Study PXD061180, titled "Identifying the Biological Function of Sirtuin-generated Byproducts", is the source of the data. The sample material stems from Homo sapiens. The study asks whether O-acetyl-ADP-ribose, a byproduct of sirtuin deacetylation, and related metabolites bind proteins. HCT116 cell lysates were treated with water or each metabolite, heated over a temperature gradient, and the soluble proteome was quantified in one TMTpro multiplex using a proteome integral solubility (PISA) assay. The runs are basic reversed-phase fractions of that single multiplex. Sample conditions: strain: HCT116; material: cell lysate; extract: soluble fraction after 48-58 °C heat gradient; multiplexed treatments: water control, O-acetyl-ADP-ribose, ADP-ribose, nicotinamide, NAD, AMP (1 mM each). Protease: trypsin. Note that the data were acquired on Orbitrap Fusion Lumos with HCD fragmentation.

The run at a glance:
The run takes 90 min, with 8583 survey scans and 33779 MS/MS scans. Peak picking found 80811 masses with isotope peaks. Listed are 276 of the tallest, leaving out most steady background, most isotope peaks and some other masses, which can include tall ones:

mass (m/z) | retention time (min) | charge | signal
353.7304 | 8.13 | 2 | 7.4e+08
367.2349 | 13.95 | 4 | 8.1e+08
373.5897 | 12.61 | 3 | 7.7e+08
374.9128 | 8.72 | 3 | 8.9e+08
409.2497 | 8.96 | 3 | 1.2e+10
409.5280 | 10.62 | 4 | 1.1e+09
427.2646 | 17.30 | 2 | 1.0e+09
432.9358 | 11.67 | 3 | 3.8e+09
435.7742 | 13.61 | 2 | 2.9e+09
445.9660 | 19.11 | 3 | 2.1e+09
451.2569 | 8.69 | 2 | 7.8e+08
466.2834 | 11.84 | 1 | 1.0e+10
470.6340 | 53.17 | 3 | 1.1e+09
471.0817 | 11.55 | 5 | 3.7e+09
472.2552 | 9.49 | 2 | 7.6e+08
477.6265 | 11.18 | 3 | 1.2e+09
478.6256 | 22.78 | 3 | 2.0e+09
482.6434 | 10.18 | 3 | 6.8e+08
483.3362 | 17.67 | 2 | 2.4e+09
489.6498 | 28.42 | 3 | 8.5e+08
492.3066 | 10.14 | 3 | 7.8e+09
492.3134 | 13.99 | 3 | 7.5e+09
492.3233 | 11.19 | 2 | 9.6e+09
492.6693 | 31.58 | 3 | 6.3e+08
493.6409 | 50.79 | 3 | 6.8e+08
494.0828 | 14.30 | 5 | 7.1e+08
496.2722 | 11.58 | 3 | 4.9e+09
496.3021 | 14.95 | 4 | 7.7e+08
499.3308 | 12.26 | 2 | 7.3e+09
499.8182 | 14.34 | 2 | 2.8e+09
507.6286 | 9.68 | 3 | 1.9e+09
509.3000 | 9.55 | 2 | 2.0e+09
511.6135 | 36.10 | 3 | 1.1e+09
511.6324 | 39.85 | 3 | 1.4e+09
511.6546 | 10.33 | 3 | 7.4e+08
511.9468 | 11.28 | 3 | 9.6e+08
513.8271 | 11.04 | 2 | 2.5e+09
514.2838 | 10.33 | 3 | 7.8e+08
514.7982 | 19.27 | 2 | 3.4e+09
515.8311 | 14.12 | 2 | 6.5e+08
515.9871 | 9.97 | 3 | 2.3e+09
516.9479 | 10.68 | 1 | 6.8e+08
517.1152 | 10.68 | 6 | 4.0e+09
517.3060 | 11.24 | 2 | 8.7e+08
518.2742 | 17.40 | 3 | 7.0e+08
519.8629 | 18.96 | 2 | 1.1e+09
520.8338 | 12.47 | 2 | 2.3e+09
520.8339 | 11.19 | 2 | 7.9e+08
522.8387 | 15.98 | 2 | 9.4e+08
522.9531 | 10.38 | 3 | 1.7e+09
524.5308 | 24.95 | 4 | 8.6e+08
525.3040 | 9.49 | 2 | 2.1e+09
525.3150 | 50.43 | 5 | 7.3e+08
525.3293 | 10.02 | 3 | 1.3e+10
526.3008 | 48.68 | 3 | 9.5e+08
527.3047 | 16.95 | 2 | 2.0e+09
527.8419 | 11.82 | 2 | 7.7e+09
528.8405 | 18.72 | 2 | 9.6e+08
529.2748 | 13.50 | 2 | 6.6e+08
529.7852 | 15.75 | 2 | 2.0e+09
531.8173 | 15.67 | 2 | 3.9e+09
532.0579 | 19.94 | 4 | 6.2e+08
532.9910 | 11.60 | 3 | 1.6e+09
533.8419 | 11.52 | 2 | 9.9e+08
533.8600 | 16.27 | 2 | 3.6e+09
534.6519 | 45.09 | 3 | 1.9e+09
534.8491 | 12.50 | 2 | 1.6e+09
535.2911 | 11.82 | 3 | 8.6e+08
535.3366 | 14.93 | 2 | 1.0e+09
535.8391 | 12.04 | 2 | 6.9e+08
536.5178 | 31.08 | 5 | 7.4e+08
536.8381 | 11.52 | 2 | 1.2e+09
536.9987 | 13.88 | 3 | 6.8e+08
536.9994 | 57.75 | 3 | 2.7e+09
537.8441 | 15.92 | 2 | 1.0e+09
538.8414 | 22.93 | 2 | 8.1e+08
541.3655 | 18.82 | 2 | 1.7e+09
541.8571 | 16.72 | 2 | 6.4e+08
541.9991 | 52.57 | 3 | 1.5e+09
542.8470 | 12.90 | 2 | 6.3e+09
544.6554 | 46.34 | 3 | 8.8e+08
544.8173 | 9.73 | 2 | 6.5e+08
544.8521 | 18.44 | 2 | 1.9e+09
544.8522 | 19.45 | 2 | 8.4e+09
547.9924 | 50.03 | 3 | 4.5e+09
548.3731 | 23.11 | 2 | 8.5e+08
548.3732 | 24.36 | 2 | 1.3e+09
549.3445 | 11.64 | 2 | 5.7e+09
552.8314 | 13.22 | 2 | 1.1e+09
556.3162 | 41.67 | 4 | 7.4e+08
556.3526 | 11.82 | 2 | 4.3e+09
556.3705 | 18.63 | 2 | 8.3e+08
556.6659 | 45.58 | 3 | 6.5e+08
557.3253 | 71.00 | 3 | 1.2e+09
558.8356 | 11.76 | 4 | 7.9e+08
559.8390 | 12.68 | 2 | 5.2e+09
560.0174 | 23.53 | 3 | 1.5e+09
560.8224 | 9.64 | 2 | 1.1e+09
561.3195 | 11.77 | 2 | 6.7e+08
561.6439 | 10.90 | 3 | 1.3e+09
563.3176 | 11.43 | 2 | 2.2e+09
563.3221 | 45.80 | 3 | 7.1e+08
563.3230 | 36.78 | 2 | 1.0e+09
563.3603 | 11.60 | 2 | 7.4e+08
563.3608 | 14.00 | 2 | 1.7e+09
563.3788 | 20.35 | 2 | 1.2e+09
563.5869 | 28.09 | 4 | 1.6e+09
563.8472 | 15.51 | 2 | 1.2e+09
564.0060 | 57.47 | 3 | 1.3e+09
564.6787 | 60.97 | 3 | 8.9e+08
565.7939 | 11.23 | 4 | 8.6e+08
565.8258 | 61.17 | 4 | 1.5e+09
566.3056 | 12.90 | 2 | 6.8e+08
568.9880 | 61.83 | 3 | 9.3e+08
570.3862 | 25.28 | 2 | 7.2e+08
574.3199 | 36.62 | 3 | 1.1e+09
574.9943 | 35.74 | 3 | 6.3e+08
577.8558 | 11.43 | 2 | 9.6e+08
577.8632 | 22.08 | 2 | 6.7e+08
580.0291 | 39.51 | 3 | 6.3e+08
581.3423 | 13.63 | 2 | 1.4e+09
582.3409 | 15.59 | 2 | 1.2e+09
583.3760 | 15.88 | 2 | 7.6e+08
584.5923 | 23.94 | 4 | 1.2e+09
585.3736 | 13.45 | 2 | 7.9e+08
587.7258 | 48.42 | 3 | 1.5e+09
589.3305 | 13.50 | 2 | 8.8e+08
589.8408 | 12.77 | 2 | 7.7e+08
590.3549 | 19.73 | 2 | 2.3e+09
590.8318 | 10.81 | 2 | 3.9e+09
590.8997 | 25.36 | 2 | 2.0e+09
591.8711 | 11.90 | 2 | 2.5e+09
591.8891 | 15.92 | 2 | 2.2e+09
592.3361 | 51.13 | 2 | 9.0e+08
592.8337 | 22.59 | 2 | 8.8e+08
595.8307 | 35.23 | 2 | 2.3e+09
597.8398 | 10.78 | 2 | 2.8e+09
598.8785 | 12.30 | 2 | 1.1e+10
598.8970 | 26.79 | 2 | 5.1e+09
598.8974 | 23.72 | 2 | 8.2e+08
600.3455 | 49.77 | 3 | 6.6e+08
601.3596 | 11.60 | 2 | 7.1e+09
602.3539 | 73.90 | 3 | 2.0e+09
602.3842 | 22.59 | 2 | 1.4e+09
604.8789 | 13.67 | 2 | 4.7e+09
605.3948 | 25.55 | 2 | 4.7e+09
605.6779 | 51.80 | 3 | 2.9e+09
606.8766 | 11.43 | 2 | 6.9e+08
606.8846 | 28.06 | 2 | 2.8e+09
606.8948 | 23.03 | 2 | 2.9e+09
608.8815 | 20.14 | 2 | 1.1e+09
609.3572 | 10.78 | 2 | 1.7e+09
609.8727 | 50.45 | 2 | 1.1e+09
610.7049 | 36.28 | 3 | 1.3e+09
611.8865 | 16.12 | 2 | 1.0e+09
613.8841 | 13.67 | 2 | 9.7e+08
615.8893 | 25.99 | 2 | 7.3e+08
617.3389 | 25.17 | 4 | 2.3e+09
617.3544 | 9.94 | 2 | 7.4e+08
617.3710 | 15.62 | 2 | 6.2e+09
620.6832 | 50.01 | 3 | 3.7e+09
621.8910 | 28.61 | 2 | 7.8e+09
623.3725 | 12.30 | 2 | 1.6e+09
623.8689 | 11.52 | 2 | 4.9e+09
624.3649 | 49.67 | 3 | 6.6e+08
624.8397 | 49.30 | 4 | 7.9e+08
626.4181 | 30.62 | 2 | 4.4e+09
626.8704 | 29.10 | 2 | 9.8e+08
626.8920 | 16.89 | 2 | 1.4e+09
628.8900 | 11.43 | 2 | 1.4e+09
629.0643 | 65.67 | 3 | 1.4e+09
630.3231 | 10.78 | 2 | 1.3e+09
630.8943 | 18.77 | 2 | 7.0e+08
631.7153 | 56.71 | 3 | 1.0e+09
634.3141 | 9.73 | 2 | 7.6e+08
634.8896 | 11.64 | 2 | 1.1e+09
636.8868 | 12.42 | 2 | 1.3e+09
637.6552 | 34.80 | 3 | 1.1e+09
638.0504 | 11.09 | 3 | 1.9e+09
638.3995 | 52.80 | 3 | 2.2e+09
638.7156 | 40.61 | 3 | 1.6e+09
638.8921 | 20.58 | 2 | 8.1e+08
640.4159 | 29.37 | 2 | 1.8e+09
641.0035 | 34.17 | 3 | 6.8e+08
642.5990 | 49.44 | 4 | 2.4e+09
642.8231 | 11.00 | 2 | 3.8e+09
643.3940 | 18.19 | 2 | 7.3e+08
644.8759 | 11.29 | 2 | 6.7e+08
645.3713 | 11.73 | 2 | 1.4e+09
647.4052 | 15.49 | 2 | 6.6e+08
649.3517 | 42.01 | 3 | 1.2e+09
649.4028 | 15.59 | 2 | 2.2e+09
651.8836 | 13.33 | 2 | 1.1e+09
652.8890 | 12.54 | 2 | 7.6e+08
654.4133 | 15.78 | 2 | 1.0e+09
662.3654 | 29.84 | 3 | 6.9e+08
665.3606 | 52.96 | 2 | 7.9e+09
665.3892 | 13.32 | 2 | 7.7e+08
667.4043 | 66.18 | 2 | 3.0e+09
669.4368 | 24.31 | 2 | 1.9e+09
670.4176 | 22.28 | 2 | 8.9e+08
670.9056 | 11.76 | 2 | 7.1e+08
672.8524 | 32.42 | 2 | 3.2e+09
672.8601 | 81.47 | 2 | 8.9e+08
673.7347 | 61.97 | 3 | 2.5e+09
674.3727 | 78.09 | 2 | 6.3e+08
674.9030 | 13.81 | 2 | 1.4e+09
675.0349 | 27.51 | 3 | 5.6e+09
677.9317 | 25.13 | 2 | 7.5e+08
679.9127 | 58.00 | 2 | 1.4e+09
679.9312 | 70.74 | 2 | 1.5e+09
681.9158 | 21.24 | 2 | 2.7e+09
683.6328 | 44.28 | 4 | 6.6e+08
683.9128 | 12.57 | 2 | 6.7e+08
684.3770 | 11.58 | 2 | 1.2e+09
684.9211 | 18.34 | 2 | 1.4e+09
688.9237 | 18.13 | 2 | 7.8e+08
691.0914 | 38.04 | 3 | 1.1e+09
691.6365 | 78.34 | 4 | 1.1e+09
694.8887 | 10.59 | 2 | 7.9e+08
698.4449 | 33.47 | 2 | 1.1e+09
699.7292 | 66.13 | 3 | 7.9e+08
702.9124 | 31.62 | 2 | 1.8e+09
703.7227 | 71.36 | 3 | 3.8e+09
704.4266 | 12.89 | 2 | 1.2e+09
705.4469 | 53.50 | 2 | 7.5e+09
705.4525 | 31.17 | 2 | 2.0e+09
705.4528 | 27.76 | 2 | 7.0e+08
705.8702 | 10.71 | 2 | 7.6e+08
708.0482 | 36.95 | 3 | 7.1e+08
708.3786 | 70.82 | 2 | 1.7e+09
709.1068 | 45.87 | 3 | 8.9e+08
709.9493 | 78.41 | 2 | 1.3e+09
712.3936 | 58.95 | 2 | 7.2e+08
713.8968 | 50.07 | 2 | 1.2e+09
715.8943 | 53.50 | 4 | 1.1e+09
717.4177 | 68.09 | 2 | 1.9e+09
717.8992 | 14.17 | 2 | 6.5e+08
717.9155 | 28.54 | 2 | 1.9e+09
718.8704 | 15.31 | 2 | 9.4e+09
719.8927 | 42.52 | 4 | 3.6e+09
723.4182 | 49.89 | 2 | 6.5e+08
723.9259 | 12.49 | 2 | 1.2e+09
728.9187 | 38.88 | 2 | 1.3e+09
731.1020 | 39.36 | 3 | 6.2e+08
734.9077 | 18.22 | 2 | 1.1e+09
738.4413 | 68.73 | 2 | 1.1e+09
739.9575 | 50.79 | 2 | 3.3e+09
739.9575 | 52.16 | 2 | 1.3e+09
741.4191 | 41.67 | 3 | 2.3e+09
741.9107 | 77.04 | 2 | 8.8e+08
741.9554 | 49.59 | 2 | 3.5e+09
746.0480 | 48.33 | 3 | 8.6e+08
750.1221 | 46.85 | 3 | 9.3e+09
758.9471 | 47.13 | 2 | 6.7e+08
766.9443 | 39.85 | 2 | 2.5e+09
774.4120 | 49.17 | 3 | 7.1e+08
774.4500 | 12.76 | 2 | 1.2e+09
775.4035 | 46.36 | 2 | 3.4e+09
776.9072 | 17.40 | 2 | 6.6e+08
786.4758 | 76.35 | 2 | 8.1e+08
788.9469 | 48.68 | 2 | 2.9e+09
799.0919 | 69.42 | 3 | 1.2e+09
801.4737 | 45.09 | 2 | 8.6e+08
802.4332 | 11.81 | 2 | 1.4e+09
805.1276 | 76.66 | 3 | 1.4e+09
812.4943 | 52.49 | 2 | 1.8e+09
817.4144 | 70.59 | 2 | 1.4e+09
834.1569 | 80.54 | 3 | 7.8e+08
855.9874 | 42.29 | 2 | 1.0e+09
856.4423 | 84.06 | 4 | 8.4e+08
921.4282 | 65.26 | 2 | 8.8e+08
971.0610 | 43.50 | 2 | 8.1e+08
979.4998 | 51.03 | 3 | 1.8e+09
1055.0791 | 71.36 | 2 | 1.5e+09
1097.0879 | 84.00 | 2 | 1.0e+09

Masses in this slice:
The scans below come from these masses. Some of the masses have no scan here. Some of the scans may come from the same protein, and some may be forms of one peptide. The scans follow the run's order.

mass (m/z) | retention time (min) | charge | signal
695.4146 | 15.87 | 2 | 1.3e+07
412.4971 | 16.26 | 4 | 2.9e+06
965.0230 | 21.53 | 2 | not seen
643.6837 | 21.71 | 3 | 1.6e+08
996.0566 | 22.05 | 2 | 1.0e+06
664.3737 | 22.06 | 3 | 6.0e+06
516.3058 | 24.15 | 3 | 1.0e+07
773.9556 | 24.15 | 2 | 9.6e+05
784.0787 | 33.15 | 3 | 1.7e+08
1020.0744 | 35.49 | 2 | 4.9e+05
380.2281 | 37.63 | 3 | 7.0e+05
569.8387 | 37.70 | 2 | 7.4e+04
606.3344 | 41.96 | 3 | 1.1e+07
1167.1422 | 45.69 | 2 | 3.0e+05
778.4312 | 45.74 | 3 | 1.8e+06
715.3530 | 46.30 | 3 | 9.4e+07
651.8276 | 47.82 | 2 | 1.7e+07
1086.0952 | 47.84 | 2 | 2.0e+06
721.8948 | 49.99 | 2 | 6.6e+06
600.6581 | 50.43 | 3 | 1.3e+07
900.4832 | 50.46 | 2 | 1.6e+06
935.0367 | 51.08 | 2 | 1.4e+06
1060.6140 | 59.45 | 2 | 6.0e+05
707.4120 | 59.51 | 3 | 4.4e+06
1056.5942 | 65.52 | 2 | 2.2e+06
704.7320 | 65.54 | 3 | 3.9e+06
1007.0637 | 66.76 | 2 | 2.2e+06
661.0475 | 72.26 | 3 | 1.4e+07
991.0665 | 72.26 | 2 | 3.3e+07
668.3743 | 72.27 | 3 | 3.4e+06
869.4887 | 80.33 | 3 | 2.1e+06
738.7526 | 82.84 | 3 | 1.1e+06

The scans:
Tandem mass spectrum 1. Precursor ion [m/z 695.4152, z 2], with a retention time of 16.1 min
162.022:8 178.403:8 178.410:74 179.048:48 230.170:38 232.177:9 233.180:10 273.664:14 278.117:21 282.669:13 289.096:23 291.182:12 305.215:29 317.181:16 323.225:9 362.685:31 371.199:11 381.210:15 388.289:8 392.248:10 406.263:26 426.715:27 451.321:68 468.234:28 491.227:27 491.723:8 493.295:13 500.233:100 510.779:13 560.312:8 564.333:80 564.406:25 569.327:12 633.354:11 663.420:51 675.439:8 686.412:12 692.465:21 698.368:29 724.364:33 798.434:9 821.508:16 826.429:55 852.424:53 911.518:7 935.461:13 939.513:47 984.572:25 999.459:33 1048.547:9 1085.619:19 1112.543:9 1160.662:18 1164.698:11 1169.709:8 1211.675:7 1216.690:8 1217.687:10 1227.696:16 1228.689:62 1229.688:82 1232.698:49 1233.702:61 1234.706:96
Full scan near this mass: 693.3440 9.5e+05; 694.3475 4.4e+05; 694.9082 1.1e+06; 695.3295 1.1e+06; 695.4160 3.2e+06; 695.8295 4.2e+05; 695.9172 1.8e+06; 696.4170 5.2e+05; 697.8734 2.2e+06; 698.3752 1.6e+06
Top hit: no confident match

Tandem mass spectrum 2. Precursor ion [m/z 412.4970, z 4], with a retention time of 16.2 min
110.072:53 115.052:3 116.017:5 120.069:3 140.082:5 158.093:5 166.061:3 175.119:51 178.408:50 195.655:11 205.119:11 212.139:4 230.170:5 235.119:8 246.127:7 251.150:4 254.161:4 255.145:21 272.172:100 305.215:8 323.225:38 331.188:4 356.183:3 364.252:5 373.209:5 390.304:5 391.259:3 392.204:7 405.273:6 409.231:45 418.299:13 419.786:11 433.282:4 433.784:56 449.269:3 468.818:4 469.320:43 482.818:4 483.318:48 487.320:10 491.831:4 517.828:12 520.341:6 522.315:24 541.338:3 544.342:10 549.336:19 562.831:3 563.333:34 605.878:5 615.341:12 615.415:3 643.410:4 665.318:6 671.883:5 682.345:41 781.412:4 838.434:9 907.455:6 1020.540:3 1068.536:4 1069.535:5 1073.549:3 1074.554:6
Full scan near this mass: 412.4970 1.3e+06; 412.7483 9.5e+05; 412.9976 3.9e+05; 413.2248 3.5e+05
Top hit: (+304.21)-LDK(+304.21)C(+57.02)LPHR - low or (+304.21)-LDK(+304.21)C(+57.02)LHPR - very low
The order of two neighbouring residues is in doubt.
Assignments (best match): 175.119 y1 | 409.231 y3 | 205.119 y3²⁺ | 522.315 y4 | 682.345 y5 | 615.341 y7²⁺ | 418.299 b1 | 483.318 b3²⁺ | 563.333 b4²⁺ | 158.093 y1-NH3 | 392.204 y3-NH3 | 665.318 y5-NH3 | 390.304 a1 | 110.072 H immonium | 305.215 intact tag

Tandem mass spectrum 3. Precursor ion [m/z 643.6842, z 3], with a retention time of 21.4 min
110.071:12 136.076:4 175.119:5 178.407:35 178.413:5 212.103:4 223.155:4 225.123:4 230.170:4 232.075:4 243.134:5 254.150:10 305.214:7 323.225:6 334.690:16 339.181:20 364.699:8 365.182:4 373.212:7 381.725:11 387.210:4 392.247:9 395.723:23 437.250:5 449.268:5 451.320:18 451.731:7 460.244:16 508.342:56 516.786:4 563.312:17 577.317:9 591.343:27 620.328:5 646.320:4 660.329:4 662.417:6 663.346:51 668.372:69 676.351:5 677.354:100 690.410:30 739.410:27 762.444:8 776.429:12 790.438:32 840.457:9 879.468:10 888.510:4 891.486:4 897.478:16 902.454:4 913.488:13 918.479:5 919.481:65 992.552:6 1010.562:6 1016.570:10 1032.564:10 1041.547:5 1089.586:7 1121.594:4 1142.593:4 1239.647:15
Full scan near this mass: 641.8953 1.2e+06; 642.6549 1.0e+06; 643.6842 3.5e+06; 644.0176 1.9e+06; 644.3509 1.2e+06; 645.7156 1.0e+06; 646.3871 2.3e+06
Top hit: (+304.21)-SGNNIELGTAC(+57.02)GK(+304.21) - very high
Assignments: 451.320 y1 | 508.342 y2 | 668.372 y3 | 334.690 y3²⁺ | 739.410 y4 | 840.457 y5 | 897.478 y6 | 1010.562 y7 | 392.247 b1 | 449.268 b2 | 563.312 b3 | 677.354 b4 | 790.438 b5 | 919.481 b6 | 1032.564 b7 | 1089.586 b8 | 879.468 y6-H2O | 992.552 y7-H2O | 1121.594 y8-H2O | 660.329 b4-NH3 | 902.454 b6-NH3 | 762.444 a5 | 891.486 a6 | 225.123 internal IE-H2O | 232.075 internal AC(+57.02) | 243.134 internal IE | 305.214 intact tag

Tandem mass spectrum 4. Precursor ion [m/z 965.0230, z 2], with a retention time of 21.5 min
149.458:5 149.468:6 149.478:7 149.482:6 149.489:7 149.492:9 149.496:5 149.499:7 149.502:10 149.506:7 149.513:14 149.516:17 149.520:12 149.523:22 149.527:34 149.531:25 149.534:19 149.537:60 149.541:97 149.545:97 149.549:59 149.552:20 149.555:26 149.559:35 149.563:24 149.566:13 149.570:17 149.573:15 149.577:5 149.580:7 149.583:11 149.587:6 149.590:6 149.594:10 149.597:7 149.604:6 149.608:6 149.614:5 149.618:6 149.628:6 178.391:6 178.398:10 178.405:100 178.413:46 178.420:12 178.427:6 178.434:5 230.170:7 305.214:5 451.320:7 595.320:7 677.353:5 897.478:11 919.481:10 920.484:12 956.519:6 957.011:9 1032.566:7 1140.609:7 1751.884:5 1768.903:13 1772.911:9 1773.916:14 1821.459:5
Top hit: (+304.21)-SGNNIELGTAC(+57.02)GK(+304.21) - low
Assignments: 451.320 y1 | 897.478 y6 | 677.353 b4 | 919.481 b6 | 1032.566 b7 | 305.214 intact tag | 920.484 b6+i

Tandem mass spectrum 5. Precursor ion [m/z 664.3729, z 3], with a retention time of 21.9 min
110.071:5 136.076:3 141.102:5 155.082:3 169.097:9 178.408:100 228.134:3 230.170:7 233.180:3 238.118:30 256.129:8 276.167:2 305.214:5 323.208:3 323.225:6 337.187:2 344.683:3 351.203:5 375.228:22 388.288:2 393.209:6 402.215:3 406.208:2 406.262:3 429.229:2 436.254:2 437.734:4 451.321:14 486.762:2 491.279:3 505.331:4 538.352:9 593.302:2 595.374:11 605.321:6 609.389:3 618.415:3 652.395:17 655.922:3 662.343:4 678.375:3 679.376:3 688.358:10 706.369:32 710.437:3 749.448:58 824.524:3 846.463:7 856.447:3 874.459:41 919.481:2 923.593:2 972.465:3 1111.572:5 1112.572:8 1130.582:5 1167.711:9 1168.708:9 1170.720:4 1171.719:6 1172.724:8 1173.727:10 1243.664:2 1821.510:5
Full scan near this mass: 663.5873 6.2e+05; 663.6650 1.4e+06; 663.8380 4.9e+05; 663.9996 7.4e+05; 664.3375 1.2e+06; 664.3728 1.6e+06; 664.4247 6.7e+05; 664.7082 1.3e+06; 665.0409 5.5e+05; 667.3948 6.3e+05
Top hit: (+304.21)-GEGGTPAPASLPGGSK(+304.21) - very high
Assignments: 451.321 y1 | 538.352 y2 | 595.374 y3 | 652.395 y4 | 749.448 y5 | 375.228 y5²⁺ | 491.279 b2 | 605.321 b4 | 706.369 b5 | 874.459 b7 | 688.358 b5-H2O | 856.447 b7-H2O | 1111.572 b10-H2O | 678.375 a5 | 846.463 a7 | 141.102 internal PA-CO | 155.082 internal PG | 169.097 internal PA | 238.118 internal GTP-H2O | 256.129 internal GTP | 337.187 internal PAPA | 305.214 intact tag

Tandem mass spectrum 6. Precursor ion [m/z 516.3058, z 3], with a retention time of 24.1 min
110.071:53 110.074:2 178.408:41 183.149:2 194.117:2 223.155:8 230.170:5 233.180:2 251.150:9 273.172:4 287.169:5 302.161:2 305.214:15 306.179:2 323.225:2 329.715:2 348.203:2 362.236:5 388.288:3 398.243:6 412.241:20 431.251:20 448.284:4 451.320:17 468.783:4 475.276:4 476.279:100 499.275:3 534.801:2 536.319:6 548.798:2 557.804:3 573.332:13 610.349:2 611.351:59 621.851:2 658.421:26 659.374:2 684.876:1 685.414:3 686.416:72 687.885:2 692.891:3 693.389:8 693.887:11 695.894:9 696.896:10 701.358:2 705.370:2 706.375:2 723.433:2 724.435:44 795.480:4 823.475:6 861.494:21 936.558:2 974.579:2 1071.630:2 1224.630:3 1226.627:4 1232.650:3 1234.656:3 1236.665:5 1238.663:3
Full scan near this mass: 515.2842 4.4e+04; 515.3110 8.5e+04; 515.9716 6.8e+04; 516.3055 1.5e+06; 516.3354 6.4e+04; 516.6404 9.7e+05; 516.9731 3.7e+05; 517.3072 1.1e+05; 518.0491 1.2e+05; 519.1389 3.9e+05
Top hit: (+304.21)-GNPLHLC(+57.02)K(+304.21) - very high
Assignments: 451.320 y1 | 611.351 y2 | 306.179 y2²⁺ | 724.435 y3 | 861.494 y4 | 431.251 y4²⁺ | 974.579 y5 | 1071.630 y6 | 536.319 y6²⁺ | 362.236 b1 | 476.279 b2 | 573.332 b3 | 686.416 b4 | 823.475 b5 | 412.241 b5²⁺ | 936.558 b6 | 468.783 b6²⁺ | 548.798 b7²⁺ | 448.284 a2 | 658.421 a4 | 795.480 a5 | 223.155 internal LH-CO | 251.150 internal LH | 348.203 internal PLH | 110.071 H immonium | 305.214 intact tag

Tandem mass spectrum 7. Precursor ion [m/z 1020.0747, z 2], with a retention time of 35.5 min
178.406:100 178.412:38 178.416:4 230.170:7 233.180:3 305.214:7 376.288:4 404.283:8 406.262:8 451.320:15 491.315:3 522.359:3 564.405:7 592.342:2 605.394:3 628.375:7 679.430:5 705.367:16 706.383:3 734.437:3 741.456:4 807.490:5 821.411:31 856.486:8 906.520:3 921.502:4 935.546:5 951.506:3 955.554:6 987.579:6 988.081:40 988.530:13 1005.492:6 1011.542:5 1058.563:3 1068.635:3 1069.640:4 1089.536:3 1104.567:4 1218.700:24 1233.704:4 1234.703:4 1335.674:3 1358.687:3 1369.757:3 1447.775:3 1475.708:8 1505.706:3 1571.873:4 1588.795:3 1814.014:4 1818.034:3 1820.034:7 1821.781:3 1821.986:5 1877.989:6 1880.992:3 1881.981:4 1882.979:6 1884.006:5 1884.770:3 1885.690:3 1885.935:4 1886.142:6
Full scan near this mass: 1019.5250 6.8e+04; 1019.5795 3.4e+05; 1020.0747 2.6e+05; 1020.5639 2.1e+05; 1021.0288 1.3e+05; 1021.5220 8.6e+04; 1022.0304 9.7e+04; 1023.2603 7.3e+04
Top hit: (+304.21)-VSHIDVITAEM(+15.99)AK(+304.21) with an M+1 precursor - high
Assignments: 451.320 y1 | 522.359 y2 | 404.283 b1 | 491.315 b2 | 628.375 b3 | 741.456 b4 | 856.486 b5 | 955.554 b6 | 1068.635 b7 | 1369.757 b10 | 605.394 y3-CH4SO | 734.437 y4-CH4SO | 906.520 y6-CH4SO | 1233.704 y9-CH4SO | 376.288 a1 | 987.579 prec-CH4SO²⁺ | 305.214 intact tag | 988.081 prec-CH4SO²⁺+i | 1069.640 b7+i | 1234.703 y9-CH4SO+i

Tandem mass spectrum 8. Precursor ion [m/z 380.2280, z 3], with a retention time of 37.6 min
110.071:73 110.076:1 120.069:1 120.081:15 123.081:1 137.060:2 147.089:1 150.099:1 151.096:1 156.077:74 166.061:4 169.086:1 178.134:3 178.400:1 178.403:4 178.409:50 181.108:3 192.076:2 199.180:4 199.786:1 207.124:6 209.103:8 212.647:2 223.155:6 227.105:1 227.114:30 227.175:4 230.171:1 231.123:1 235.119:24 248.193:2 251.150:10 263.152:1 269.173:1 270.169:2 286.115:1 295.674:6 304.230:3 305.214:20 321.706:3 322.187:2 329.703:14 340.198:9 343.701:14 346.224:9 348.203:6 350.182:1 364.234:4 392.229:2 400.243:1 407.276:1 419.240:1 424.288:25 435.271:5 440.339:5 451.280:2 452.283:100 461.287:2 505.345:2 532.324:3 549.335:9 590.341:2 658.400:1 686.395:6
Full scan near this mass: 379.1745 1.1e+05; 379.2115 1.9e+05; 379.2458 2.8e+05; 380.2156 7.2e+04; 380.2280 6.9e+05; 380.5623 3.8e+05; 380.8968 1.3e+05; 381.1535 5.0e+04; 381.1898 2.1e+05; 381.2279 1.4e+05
Top hit: (+304.21)-FPHLLAH - very high
Assignments: 156.077 y1 | 227.114 y2 | 340.198 y3 | 590.341 y5 | 295.674 y5²⁺ | 452.283 b1 | 549.335 b2 | 686.395 b3 | 343.701 b3²⁺ | 400.243 b4²⁺ | 209.103 y2-H2O | 322.187 y3-H2O | 435.271 y4-H2O | 424.288 a1 | 658.400 a3 | 199.180 internal LL-CO | 207.124 internal PH-CO | 223.155 internal HL-CO | 227.175 internal LL | 235.119 internal PH | 251.150 internal HL | 348.203 internal PHL | 364.234 internal HLL | 461.287 internal PHLL | 532.324 internal PHLLA | 110.071 H immonium | 120.081 F immonium | 305.214 intact tag

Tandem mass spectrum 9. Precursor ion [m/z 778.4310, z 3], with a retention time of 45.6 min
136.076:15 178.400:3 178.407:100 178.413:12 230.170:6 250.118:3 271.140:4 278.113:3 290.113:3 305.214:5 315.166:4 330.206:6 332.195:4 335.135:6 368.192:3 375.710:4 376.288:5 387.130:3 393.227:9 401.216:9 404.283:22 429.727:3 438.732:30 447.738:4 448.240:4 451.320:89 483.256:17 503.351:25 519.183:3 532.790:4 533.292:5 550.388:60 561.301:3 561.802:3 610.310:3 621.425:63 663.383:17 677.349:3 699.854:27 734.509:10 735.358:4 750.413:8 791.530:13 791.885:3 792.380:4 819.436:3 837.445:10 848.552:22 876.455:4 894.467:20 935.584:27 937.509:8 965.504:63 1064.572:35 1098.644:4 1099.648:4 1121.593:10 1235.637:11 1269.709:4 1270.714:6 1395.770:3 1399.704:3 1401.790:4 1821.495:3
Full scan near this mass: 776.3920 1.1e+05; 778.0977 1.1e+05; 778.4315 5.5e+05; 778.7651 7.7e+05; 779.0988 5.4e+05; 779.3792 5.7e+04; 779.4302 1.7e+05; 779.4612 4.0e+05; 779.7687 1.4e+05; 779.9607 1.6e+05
Top hit: (+304.21)-VVC(+57.02)SSGAVGNYSGGLAVK(+304.21) - very high
Assignments: 451.320 y1 | 550.388 y2 | 621.425 y3 | 734.509 y4 | 791.530 y5 | 848.552 y6 | 935.584 y7 | 1098.644 y8 | 1269.709 y10 | 404.283 b1 | 503.351 b2 | 663.383 b3 | 750.413 b4 | 837.445 b5 | 894.467 b6 | 965.504 b7 | 1064.572 b8 | 1121.593 b9 | 1235.637 b10 | 819.436 b5-H2O | 876.455 b6-H2O | 376.288 a1 | 937.509 a7 | 250.118 internal NY-CO | 271.140 internal VGN | 278.113 internal NY | 315.166 internal SGAV | 335.135 internal GNY | 136.076 Y immonium | 305.214 intact tag | 1099.648 y8+i | 1270.714 y10+i

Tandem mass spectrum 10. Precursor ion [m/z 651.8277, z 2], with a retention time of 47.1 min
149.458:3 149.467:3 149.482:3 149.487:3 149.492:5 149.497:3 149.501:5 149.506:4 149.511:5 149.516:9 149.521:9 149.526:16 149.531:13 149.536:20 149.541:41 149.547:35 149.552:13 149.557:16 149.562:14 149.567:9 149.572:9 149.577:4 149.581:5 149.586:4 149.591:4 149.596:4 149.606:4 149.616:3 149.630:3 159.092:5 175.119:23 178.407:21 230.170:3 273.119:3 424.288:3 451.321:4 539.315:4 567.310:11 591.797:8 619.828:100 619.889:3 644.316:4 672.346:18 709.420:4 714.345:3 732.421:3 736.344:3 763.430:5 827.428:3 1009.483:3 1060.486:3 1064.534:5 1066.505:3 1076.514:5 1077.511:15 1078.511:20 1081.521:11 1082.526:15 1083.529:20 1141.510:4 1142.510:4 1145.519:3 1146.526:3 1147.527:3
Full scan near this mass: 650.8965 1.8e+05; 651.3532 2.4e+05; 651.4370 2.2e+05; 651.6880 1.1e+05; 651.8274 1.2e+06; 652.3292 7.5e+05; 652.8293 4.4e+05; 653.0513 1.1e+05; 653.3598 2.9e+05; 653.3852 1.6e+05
Top hit: (+304.21)-FDM(+15.99)IWDR - high
Assignments: 175.119 y1 | 736.344 y5 | 567.310 b2 | 714.345 b3 | 827.428 b4 | 273.119 y2-NH3 | 672.346 y5-CH4SO | 763.430 b4-CH4SO | 1064.534 b6-CH4SO | 424.288 a1 | 539.315 a2 | 619.828 prec-CH4SO²⁺ | 159.092 W immonium

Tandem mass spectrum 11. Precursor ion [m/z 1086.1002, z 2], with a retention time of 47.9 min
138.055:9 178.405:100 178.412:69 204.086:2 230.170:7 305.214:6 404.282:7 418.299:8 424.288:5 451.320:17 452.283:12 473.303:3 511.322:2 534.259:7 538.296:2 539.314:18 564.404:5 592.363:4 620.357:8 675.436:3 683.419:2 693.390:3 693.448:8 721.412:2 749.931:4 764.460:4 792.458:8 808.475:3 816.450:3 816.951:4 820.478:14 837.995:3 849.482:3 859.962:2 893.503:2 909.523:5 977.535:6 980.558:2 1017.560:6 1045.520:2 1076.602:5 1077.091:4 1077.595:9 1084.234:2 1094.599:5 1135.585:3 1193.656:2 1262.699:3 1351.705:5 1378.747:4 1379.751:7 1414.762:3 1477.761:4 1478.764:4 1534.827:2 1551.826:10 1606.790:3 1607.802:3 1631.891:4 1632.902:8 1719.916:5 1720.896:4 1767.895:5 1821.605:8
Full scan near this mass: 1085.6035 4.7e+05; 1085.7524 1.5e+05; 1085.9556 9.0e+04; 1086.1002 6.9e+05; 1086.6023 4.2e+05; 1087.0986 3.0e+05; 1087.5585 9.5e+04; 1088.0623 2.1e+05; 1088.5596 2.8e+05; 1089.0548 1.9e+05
Top hit: (+304.21)-FSPGVGQVNATDEIK(+304.21) with an M+1 precursor - high
Assignments: 451.320 y1 | 564.404 y2 | 693.448 y3 | 808.475 y4 | 909.523 y5 | 980.558 y6 | 1094.599 y7 | 1378.747 y10 | 1534.827 y12 | 1631.891 y13 | 816.450 y13²⁺ | 859.962 y14²⁺ | 452.283 b1 | 539.314 b2 | 693.390 b4 | 792.458 b5 | 849.482 b6 | 977.535 b7 | 1076.602 b8 | 1477.761 b12 | 1606.790 b13 | 675.436 y3-H2O | 424.288 a1 | 511.322 a2 | 764.460 a5 | 1077.091 prec-NH3²⁺ | 538.296 internal PGVGQV | 305.214 intact tag | 816.951 y13²⁺+i | 1077.595 prec-NH3²⁺+i | 1379.751 y10+i | 1478.764 b12+i | 1607.802 b13+i | 1632.902 y13+i

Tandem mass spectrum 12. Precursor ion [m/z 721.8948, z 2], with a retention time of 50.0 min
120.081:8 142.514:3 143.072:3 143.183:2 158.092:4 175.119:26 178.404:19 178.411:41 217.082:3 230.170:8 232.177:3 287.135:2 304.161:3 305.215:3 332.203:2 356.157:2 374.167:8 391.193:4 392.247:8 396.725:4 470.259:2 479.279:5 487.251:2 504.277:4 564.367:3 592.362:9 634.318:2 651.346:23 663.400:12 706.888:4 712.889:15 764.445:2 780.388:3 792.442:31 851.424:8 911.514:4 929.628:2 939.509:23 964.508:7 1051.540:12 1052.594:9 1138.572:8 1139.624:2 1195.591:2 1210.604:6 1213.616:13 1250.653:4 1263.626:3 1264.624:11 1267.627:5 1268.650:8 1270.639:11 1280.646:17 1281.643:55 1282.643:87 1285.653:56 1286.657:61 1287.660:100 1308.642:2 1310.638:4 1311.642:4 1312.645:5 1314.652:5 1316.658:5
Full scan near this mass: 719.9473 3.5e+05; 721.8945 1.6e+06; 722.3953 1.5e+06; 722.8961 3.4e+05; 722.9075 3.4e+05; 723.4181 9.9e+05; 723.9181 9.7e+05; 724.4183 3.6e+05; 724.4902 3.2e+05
Top hit: (+304.21)-SSLAEFISER - very high
Assignments: 175.119 y1 | 304.161 y2 | 391.193 y3 | 504.277 y4 | 651.346 y5 | 780.388 y6 | 851.424 y7 | 964.508 y8 | 1051.540 y9 | 392.247 b1 | 479.279 b2 | 592.362 b3 | 663.400 b4 | 792.442 b5 | 939.509 b6 | 1052.594 b7 | 1139.624 b8 | 158.092 y1-NH3 | 287.135 y2-NH3 | 374.167 y3-NH3 | 487.251 y4-NH3 | 634.318 y5-NH3 | 1250.653 b9-H2O | 564.367 a3 | 764.445 a5 | 911.514 a6 | 712.889 prec-H2O²⁺ | 120.081 F immonium | 305.215 intact tag

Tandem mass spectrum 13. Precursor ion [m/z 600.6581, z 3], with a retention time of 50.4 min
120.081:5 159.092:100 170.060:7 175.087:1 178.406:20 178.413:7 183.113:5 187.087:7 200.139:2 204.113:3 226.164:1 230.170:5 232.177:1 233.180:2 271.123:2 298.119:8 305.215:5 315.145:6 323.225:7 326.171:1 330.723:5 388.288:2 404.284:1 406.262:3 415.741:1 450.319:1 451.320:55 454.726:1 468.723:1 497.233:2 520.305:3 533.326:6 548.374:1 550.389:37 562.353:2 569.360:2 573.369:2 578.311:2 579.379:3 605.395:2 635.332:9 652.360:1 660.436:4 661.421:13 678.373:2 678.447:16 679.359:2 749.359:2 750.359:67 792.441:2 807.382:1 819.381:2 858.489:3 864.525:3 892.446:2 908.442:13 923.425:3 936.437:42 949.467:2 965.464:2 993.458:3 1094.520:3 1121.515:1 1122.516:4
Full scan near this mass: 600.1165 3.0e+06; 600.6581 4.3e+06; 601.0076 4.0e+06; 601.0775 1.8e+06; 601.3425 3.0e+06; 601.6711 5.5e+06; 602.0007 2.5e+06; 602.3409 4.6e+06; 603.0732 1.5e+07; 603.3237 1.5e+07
Top hit: (+304.21)-TNDDWWQVK(+304.21) - very high
Assignments: 451.320 y1 | 226.164 y1²⁺ | 550.389 y2 | 678.447 y3 | 864.525 y4 | 406.262 b1 | 520.305 b2 | 635.332 b3 | 750.359 b4 | 936.437 b5 | 1122.516 b6 | 660.436 y3-H2O | 661.421 y3-NH3 | 908.442 a5 | 1094.520 a6 | 315.145 internal WQ | 159.092 W immonium | 305.215 intact tag

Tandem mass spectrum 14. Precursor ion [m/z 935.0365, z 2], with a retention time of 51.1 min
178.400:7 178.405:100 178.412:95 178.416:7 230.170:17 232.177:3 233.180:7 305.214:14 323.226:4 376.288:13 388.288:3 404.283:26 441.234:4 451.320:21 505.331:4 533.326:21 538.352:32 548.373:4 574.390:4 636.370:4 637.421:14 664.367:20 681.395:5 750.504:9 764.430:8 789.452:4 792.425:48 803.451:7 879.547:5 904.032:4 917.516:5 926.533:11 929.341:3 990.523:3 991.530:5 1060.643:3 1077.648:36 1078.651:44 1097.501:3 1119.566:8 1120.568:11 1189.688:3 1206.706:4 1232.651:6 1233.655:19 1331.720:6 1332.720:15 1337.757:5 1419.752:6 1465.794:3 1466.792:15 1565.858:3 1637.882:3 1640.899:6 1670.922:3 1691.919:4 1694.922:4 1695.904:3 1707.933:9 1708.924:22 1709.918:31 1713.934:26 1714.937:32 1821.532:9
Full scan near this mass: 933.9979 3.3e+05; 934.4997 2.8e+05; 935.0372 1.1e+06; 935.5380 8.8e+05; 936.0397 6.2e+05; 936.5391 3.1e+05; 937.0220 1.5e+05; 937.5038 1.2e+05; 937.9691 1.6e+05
Top hit: (+304.21)-VEMQPTELVSK(+304.21) - very high
Assignments: 451.320 y1 | 538.352 y2 | 637.421 y3 | 750.504 y4 | 879.547 y5 | 1077.648 y7 | 1465.794 y10 | 404.283 b1 | 533.326 b2 | 664.367 b3 | 792.425 b4 | 990.523 b6 | 1119.566 b7 | 1232.651 b8 | 1331.720 b9 | 376.288 a1 | 505.331 a2 | 636.370 a3 | 764.430 a4 | 441.234 internal PTEL | 305.214 intact tag | 1078.651 y7+i

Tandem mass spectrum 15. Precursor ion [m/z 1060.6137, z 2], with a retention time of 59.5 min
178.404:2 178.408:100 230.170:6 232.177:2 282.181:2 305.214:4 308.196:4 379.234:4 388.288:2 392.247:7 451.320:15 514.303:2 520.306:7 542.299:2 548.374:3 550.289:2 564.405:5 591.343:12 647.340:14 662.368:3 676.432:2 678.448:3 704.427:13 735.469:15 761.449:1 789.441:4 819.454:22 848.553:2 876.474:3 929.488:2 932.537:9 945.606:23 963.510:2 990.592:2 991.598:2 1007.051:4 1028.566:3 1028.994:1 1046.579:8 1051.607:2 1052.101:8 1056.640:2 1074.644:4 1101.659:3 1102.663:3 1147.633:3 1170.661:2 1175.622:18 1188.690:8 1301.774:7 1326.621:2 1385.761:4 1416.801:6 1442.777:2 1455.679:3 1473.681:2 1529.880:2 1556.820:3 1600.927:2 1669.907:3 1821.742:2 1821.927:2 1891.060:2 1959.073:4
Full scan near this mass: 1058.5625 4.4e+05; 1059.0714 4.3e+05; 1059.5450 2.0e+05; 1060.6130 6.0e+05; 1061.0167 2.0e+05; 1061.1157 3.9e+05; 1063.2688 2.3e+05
Top hit: (+304.21)-SQAIDINEPIGNLK(+304.21) - very high
Assignments: 451.320 y1 | 564.405 y2 | 678.448 y3 | 735.469 y4 | 848.553 y5 | 945.606 y6 | 1074.644 y7 | 1188.690 y8 | 1301.774 y9 | 1416.801 y10 | 1529.880 y11 | 1600.927 y12 | 392.247 b1 | 520.306 b2 | 591.343 b3 | 704.427 b4 | 819.454 b5 | 932.537 b6 | 1046.579 b7 | 1175.622 b8 | 1385.761 b10 | 1442.777 b11 | 1556.820 b12 | 1669.907 b13 | 1056.640 y7-H2O | 1028.566 b7-H2O | 676.432 a4 | 1147.633 a8 | 1051.607 prec-H2O²⁺ | 1052.101 prec-NH3²⁺ | 305.214 intact tag

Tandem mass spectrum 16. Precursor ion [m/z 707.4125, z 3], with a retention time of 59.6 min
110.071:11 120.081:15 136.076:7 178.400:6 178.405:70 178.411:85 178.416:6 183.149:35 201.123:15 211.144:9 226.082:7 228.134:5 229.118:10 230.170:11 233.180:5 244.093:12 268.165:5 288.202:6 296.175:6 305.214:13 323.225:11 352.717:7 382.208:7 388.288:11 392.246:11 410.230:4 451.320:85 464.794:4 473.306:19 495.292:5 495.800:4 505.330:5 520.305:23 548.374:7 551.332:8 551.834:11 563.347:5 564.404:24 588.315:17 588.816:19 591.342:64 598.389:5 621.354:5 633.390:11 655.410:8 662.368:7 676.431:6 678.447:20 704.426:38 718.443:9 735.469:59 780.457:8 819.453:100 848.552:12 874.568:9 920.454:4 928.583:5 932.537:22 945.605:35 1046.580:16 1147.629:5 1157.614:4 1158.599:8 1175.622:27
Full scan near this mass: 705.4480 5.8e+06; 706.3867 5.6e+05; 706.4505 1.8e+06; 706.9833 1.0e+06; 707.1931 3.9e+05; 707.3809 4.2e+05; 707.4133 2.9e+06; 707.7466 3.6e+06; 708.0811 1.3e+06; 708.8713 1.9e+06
Same neutral mass as scan 15, at another charge and at about the same time. Shared peaks include that scan's b7, b8, y1, y2, y3, y4, y5 and y6.
Top hit: (+304.21)-SQAIDINEPIGNLK(+304.21) - very high
Assignments: 451.320 y1 | 564.404 y2 | 678.447 y3 | 735.469 y4 | 848.552 y5 | 945.605 y6 | 473.306 y6²⁺ | 392.246 b1 | 520.305 b2 | 591.342 b3 | 704.426 b4 | 819.453 b5 | 932.537 b6 | 1046.580 b7 | 1175.622 b8 | 718.443 y4-NH3 | 928.583 y6-NH3 | 464.794 y6-NH3²⁺ | 1157.614 b8-H2O | 1158.599 b8-NH3 | 563.347 a3 | 676.431 a4 | 1147.629 a8 | 183.149 internal PI-CO | 201.123 internal ID-CO | 211.144 internal PI | 226.082 internal NE-H2O | 228.134 internal IN | 229.118 internal ID | 244.093 internal NE | 268.165 internal PIG | 382.208 internal PIGN | 495.292 internal PIGNL | 305.214 intact tag

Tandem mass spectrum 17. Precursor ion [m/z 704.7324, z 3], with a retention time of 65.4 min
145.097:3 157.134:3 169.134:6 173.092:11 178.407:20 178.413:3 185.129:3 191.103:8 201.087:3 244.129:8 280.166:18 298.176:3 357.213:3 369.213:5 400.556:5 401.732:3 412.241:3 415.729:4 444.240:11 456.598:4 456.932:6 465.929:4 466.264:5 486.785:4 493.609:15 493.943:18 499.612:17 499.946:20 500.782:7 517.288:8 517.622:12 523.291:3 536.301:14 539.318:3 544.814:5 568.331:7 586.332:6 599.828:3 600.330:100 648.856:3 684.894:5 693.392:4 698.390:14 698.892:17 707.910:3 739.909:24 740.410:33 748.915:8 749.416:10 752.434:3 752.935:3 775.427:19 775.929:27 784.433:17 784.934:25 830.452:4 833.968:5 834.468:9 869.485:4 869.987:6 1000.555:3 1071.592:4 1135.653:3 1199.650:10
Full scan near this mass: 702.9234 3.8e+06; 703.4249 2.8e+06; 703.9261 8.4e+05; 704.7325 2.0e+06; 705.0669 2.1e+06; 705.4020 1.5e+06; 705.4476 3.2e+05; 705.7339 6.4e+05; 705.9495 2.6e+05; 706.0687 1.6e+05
Top hit: (+304.21)-M(+15.99)QLHGIAQPVTAVALATA - very high
Assignments: 191.103 y2 | 693.392 b3 | 830.452 b4 | 415.729 b4²⁺ | 444.240 b5²⁺ | 1000.555 b6 | 500.782 b6²⁺ | 1071.592 b7 | 536.301 b7²⁺ | 1199.650 b8 | 600.330 b8²⁺ | 648.856 b9²⁺ | 698.390 b10²⁺ | 748.915 b11²⁺ | 784.433 b12²⁺ | 833.968 b13²⁺ | 869.485 b14²⁺ | 173.092 y2-H2O | 244.129 y3-H2O | 357.213 y4-H2O | 1135.653 b8-CH4SO | 739.909 b11-H2O²⁺ | 775.427 b12-H2O²⁺ | 157.134 internal IA-CO | 185.129 internal IA | 280.166 internal PVT-H2O | 298.176 internal PVT | 369.213 internal PVTA | 539.318 internal PVTAVA | 698.892 b10²⁺+i | 740.410 b11-H2O²⁺+i | 749.416 b11²⁺+i | 775.929 b12-H2O²⁺+i | 784.934 b12²⁺+i | 834.468 b13²⁺+i | 869.987 b14²⁺+i

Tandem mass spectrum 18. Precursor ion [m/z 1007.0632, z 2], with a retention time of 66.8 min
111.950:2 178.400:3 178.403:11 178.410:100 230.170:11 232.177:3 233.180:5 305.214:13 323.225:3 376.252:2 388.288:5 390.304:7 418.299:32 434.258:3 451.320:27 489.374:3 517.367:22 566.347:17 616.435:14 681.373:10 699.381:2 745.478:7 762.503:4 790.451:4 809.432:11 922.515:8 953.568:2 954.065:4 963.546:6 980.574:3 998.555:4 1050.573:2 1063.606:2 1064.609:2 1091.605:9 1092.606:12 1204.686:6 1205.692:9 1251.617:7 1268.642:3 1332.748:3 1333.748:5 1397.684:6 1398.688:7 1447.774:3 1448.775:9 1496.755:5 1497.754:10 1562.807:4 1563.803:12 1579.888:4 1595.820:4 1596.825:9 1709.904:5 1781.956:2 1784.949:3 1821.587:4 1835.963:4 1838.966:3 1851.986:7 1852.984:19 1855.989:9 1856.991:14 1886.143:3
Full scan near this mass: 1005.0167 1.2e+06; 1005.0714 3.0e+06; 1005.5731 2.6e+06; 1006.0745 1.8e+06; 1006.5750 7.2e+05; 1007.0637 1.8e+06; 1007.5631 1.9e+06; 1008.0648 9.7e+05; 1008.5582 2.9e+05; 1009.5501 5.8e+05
Top hit: (+304.21)-LVVEW(+31.99)QLQDDK(+304.21) - high
Assignments: 451.320 y1 | 566.347 y2 | 681.373 y3 | 809.432 y4 | 922.515 y5 | 1050.573 y6 | 1268.642 y7 | 1397.684 y8 | 1496.755 y9 | 1595.820 y10 | 418.299 b1 | 517.367 b2 | 616.435 b3 | 745.478 b4 | 963.546 b5 | 1091.605 b6 | 1204.686 b7 | 1332.748 b8 | 1447.774 b9 | 1562.807 b10 | 1251.617 y7-NH3 | 390.304 a1 | 489.374 a2 | 1063.606 a6 | 998.555 prec-NH3²⁺ | 305.214 intact tag | 1064.609 a6+i | 1092.606 b6+i | 1205.692 b7+i | 1398.688 y8+i

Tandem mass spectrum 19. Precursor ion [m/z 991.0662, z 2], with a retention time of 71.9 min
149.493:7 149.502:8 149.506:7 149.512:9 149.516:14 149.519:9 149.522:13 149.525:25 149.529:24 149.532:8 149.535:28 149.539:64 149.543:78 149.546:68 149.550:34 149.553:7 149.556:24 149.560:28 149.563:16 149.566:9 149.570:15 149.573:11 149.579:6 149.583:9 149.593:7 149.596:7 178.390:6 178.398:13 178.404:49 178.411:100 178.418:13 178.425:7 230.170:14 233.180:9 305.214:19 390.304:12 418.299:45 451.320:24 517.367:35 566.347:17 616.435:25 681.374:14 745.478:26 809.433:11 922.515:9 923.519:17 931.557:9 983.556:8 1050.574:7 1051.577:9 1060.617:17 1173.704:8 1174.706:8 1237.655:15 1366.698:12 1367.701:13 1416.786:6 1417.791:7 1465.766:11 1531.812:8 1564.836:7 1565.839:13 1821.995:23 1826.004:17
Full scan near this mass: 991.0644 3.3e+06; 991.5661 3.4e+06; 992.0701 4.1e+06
Relative to scan 18, this peptide measures about 31.99 Da lighter. Recurring here: that scan's b3, b4, y1, y2, y3, y4, y5 and y6. Moved by the same mass: that scan's b5 to 931.557.
Top hit: (+304.21)-LVVEWQLQDDK(+304.21) - very high
Assignments: 451.320 y1 | 566.347 y2 | 681.374 y3 | 809.433 y4 | 922.515 y5 | 1050.574 y6 | 418.299 b1 | 517.367 b2 | 616.435 b3 | 745.478 b4 | 931.557 b5 | 390.304 a1 | 305.214 intact tag

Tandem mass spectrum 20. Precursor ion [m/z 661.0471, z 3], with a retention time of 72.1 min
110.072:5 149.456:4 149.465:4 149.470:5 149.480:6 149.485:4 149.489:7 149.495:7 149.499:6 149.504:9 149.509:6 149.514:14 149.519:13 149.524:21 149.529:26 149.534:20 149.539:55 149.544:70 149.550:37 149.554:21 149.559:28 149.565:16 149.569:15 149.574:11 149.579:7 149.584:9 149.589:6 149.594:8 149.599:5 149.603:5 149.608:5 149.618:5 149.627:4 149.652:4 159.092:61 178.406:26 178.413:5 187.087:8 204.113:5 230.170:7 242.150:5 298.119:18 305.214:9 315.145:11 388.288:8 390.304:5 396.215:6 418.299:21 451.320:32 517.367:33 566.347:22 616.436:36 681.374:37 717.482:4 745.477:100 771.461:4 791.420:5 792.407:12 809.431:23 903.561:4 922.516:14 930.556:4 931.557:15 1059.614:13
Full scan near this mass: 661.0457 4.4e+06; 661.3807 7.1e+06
Same neutral mass as scan 19, at another charge and at about the same time. Shared peaks include that scan's b3, b4, b5, y1, y2, y3, y4 and y5.
Top hit: (+304.21)-LVVEWQLQDDK(+304.21) - very high
Assignments: 451.320 y1 | 566.347 y2 | 681.374 y3 | 809.431 y4 | 922.516 y5 | 418.299 b1 | 517.367 b2 | 616.436 b3 | 745.477 b4 | 931.557 b5 | 1059.614 b6 | 791.420 y4-H2O | 792.407 y4-NH3 | 396.215 y4-H2O²⁺ | 390.304 a1 | 717.482 a4 | 903.561 a5 | 242.150 internal QL | 315.145 internal WQ | 159.092 W immonium | 305.214 intact tag

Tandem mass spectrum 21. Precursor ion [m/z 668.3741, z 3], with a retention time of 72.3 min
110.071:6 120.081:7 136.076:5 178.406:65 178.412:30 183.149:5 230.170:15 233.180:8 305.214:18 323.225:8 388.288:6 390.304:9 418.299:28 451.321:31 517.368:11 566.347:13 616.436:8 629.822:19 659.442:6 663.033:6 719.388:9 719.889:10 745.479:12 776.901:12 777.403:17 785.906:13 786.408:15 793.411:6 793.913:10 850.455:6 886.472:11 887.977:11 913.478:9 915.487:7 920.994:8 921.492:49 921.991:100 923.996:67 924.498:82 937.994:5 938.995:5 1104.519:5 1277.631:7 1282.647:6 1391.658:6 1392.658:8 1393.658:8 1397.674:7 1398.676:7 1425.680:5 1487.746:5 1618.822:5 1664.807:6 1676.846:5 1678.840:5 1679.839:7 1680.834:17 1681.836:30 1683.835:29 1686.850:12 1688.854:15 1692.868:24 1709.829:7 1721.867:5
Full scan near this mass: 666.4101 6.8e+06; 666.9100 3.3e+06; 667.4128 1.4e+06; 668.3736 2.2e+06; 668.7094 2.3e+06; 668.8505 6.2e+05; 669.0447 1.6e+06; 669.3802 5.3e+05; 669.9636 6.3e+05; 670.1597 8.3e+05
Top hit: (+304.21)-LVVEWQLQDDK(+304.21) plus a sodium ion in place of a proton (+21.982 Da), site not determined - low
Assignments: 451.321 y1 | 566.347 y2 | 629.822 y7²⁺ | 793.411 y10²⁺ | 418.299 b1 | 517.368 b2 | 616.436 b3 | 745.479 b4 | 390.304 a1 | 305.214 intact tag | 793.913 y10²⁺+i

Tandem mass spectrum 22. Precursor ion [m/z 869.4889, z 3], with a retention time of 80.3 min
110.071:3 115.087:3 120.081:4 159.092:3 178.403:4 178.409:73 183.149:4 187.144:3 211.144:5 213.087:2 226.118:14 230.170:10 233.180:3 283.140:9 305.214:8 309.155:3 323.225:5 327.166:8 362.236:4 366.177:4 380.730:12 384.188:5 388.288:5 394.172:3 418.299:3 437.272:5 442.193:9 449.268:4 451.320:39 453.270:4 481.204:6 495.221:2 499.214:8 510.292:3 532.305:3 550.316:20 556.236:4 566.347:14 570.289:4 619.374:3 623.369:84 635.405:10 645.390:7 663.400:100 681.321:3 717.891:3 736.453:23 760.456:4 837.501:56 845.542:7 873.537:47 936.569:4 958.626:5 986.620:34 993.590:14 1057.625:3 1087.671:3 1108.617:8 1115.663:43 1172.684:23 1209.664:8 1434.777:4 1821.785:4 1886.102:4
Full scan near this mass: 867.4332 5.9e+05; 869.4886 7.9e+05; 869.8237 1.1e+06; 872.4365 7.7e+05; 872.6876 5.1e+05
Top hit: (+304.21)-GSTLPLLEGPQTDGVTIGDK(+304.21) - very high
Assignments: 451.320 y1 | 566.347 y2 | 623.369 y3 | 736.453 y4 | 837.501 y5 | 936.569 y6 | 993.590 y7 | 1108.617 y8 | 1209.664 y9 | 1434.777 y11 | 717.891 y11²⁺ | 362.236 b1 | 449.268 b2 | 550.316 b3 | 663.400 b4 | 760.456 b5 | 873.537 b6 | 986.620 b7 | 1115.663 b8 | 1172.684 b9 | 532.305 b3-H2O | 645.390 b4-H2O | 635.405 a4 | 845.542 a6 | 958.626 a7 | 1087.671 a8 | 183.149 internal LP-CO | 211.144 internal LP | 226.118 internal PQ | 283.140 internal GPQ | 309.155 internal PQT-H2O | 327.166 internal PQT | 384.188 internal GPQT | 442.193 internal PQTD | 453.270 internal PLLE | 499.214 internal PQTDG | 510.292 internal PLLEG | 305.214 intact tag

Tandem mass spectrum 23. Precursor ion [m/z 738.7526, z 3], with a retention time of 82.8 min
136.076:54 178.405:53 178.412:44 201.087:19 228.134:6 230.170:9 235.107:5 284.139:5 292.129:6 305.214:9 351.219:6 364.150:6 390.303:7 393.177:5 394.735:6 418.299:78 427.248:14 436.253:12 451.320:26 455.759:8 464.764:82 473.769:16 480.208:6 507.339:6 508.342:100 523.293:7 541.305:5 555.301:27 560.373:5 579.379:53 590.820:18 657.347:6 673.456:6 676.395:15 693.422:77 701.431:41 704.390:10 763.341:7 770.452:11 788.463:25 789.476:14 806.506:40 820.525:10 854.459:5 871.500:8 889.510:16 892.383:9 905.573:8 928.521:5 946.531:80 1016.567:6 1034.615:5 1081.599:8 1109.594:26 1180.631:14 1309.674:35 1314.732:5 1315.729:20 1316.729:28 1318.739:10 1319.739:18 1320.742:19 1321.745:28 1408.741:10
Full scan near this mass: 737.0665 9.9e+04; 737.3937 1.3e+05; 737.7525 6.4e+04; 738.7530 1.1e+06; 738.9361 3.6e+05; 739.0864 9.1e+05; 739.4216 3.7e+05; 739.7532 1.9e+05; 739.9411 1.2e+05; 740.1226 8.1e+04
Top hit: (+304.21)-LPWSTGYAEVINAGK(+304.21) - very high
Assignments: 451.320 y1 | 508.342 y2 | 579.379 y3 | 693.422 y4 | 806.506 y5 | 905.573 y6 | 1034.615 y7 | 418.299 b1 | 701.431 b3 | 788.463 b4 | 889.510 b5 | 946.531 b6 | 1109.594 b7 | 1180.631 b8 | 1309.674 b9 | 1408.741 b10 | 676.395 y4-NH3 | 789.476 y5-NH3 | 770.452 b4-H2O | 871.500 b5-H2O | 928.521 b6-H2O | 390.303 a1 | 1081.599 a7 | 201.087 internal AE | 228.134 internal IN | 235.107 internal YA | 284.139 internal PW | 292.129 internal GYA | 364.150 internal YAE | 393.177 internal TGYA | 136.076 Y immonium | 305.214 intact tag
Further peaks fit a co-eluting peptide: (+304.21)-GVVLFPWQAR (2+, m/z 738.94): 560.373 b3 | 657.347 y5 | 673.456 b4 | 820.525 b5 | 1016.567 y8

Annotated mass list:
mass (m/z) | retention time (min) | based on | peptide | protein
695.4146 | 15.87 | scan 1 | not assigned | -
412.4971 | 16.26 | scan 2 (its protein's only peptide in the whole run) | (+304.21)-LDK(+304.21)C(+57.02)LPHR (uncertain) | DBR1, if the peptide is right (rests on one peptide)
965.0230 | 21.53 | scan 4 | (+304.21)-SGNNIELGTAC(+57.02)GK(+304.21) (only a guess) | RPL30, if the peptide is right
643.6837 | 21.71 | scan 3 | (+304.21)-SGNNIELGTAC(+57.02)GK(+304.21) | RPL30
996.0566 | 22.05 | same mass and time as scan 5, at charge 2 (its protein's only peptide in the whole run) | (+304.21)-GEGGTPAPASLPGGSK(+304.21) | ZNF385A (rests on one peptide)
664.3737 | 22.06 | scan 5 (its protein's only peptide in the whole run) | (+304.21)-GEGGTPAPASLPGGSK(+304.21) | ZNF385A (rests on one peptide)
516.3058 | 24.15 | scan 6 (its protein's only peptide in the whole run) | (+304.21)-GNPLHLC(+57.02)K(+304.21) | UBR2 (rests on one peptide)
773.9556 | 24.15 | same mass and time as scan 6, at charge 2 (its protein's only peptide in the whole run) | (+304.21)-GNPLHLC(+57.02)K(+304.21) | UBR2 (rests on one peptide)
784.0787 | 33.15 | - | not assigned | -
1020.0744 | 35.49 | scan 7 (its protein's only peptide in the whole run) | (+304.21)-VSHIDVITAEM(+15.99)AK(+304.21) with an M+1 precursor | SMC3 (rests on one peptide)
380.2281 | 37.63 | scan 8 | (+304.21)-FPHLLAH | ERN1
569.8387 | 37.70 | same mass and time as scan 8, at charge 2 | (+304.21)-FPHLLAH | ERN1
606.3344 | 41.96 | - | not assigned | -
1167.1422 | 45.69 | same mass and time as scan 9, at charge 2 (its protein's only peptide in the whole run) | (+304.21)-VVC(+57.02)SSGAVGNYSGGLAVK(+304.21) | MGMT (rests on one peptide)
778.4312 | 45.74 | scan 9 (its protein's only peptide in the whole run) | (+304.21)-VVC(+57.02)SSGAVGNYSGGLAVK(+304.21) | MGMT (rests on one peptide)
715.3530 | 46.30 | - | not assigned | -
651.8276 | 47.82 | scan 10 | (+304.21)-FDM(+15.99)IWDR | TPMT
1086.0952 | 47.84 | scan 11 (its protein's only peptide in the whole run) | (+304.21)-FSPGVGQVNATDEIK(+304.21) with an M+1 precursor | UBR2 (rests on one peptide)
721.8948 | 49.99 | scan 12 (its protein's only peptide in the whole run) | (+304.21)-SSLAEFISER | PIGU (rests on one peptide)
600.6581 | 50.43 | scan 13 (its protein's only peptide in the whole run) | (+304.21)-TNDDWWQVK(+304.21) | ARHGAP12 (rests on one peptide)
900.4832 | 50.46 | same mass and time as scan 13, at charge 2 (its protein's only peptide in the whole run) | (+304.21)-TNDDWWQVK(+304.21) | ARHGAP12 (rests on one peptide)
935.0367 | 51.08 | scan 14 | (+304.21)-VEMQPTELVSK(+304.21) | EPB41L2
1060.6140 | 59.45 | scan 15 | (+304.21)-SQAIDINEPIGNLK(+304.21) | GABPA
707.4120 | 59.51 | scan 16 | (+304.21)-SQAIDINEPIGNLK(+304.21) | GABPA
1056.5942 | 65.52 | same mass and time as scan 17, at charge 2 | (+304.21)-M(+15.99)QLHGIAQPVTAVALATA | GABPA
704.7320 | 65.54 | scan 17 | (+304.21)-M(+15.99)QLHGIAQPVTAVALATA | GABPA
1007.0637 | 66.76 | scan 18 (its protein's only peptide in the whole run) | (+304.21)-LVVEW(+31.99)QLQDDK(+304.21) | NPC2 (rests on one peptide)
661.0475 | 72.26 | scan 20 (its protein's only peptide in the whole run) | (+304.21)-LVVEWQLQDDK(+304.21) | NPC2 (rests on one peptide)
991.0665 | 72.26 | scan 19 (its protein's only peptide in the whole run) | (+304.21)-LVVEWQLQDDK(+304.21) | NPC2 (rests on one peptide)
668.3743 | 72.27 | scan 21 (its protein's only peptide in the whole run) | (+304.21)-LVVEWQLQDDK(+304.21) with a sodium ion in place of a proton (+21.982 Da); the site is not settled (only a guess) | NPC2, if the peptide is right (rests on one peptide)
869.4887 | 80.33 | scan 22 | (+304.21)-GSTLPLLEGPQTDGVTIGDK(+304.21) | ERN1
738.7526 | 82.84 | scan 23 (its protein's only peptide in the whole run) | (+304.21)-LPWSTGYAEVINAGK(+304.21) | PPM1J (rests on one peptide)

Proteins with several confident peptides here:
- Scans 6 and 11: 2 peptides of E3 ubiquitin-protein ligase UBR2 (UBR2, Q8IWV8). These scans cover residues 765-779 and 1711-1718 of its 1755 residues.
- Scans 8 and 22: 2 peptides of Serine/threonine-protein kinase/endoribonuclease IRE1 (ERN1, O75460). These scans cover residues 310-329 and 937-943 of its 977 residues.
- Scans 15, 16 and 17: 2 peptides of GA-binding protein alpha chain (GABPA, Q06546). These scans cover residues 39-52 and 429-446 of its 454 residues.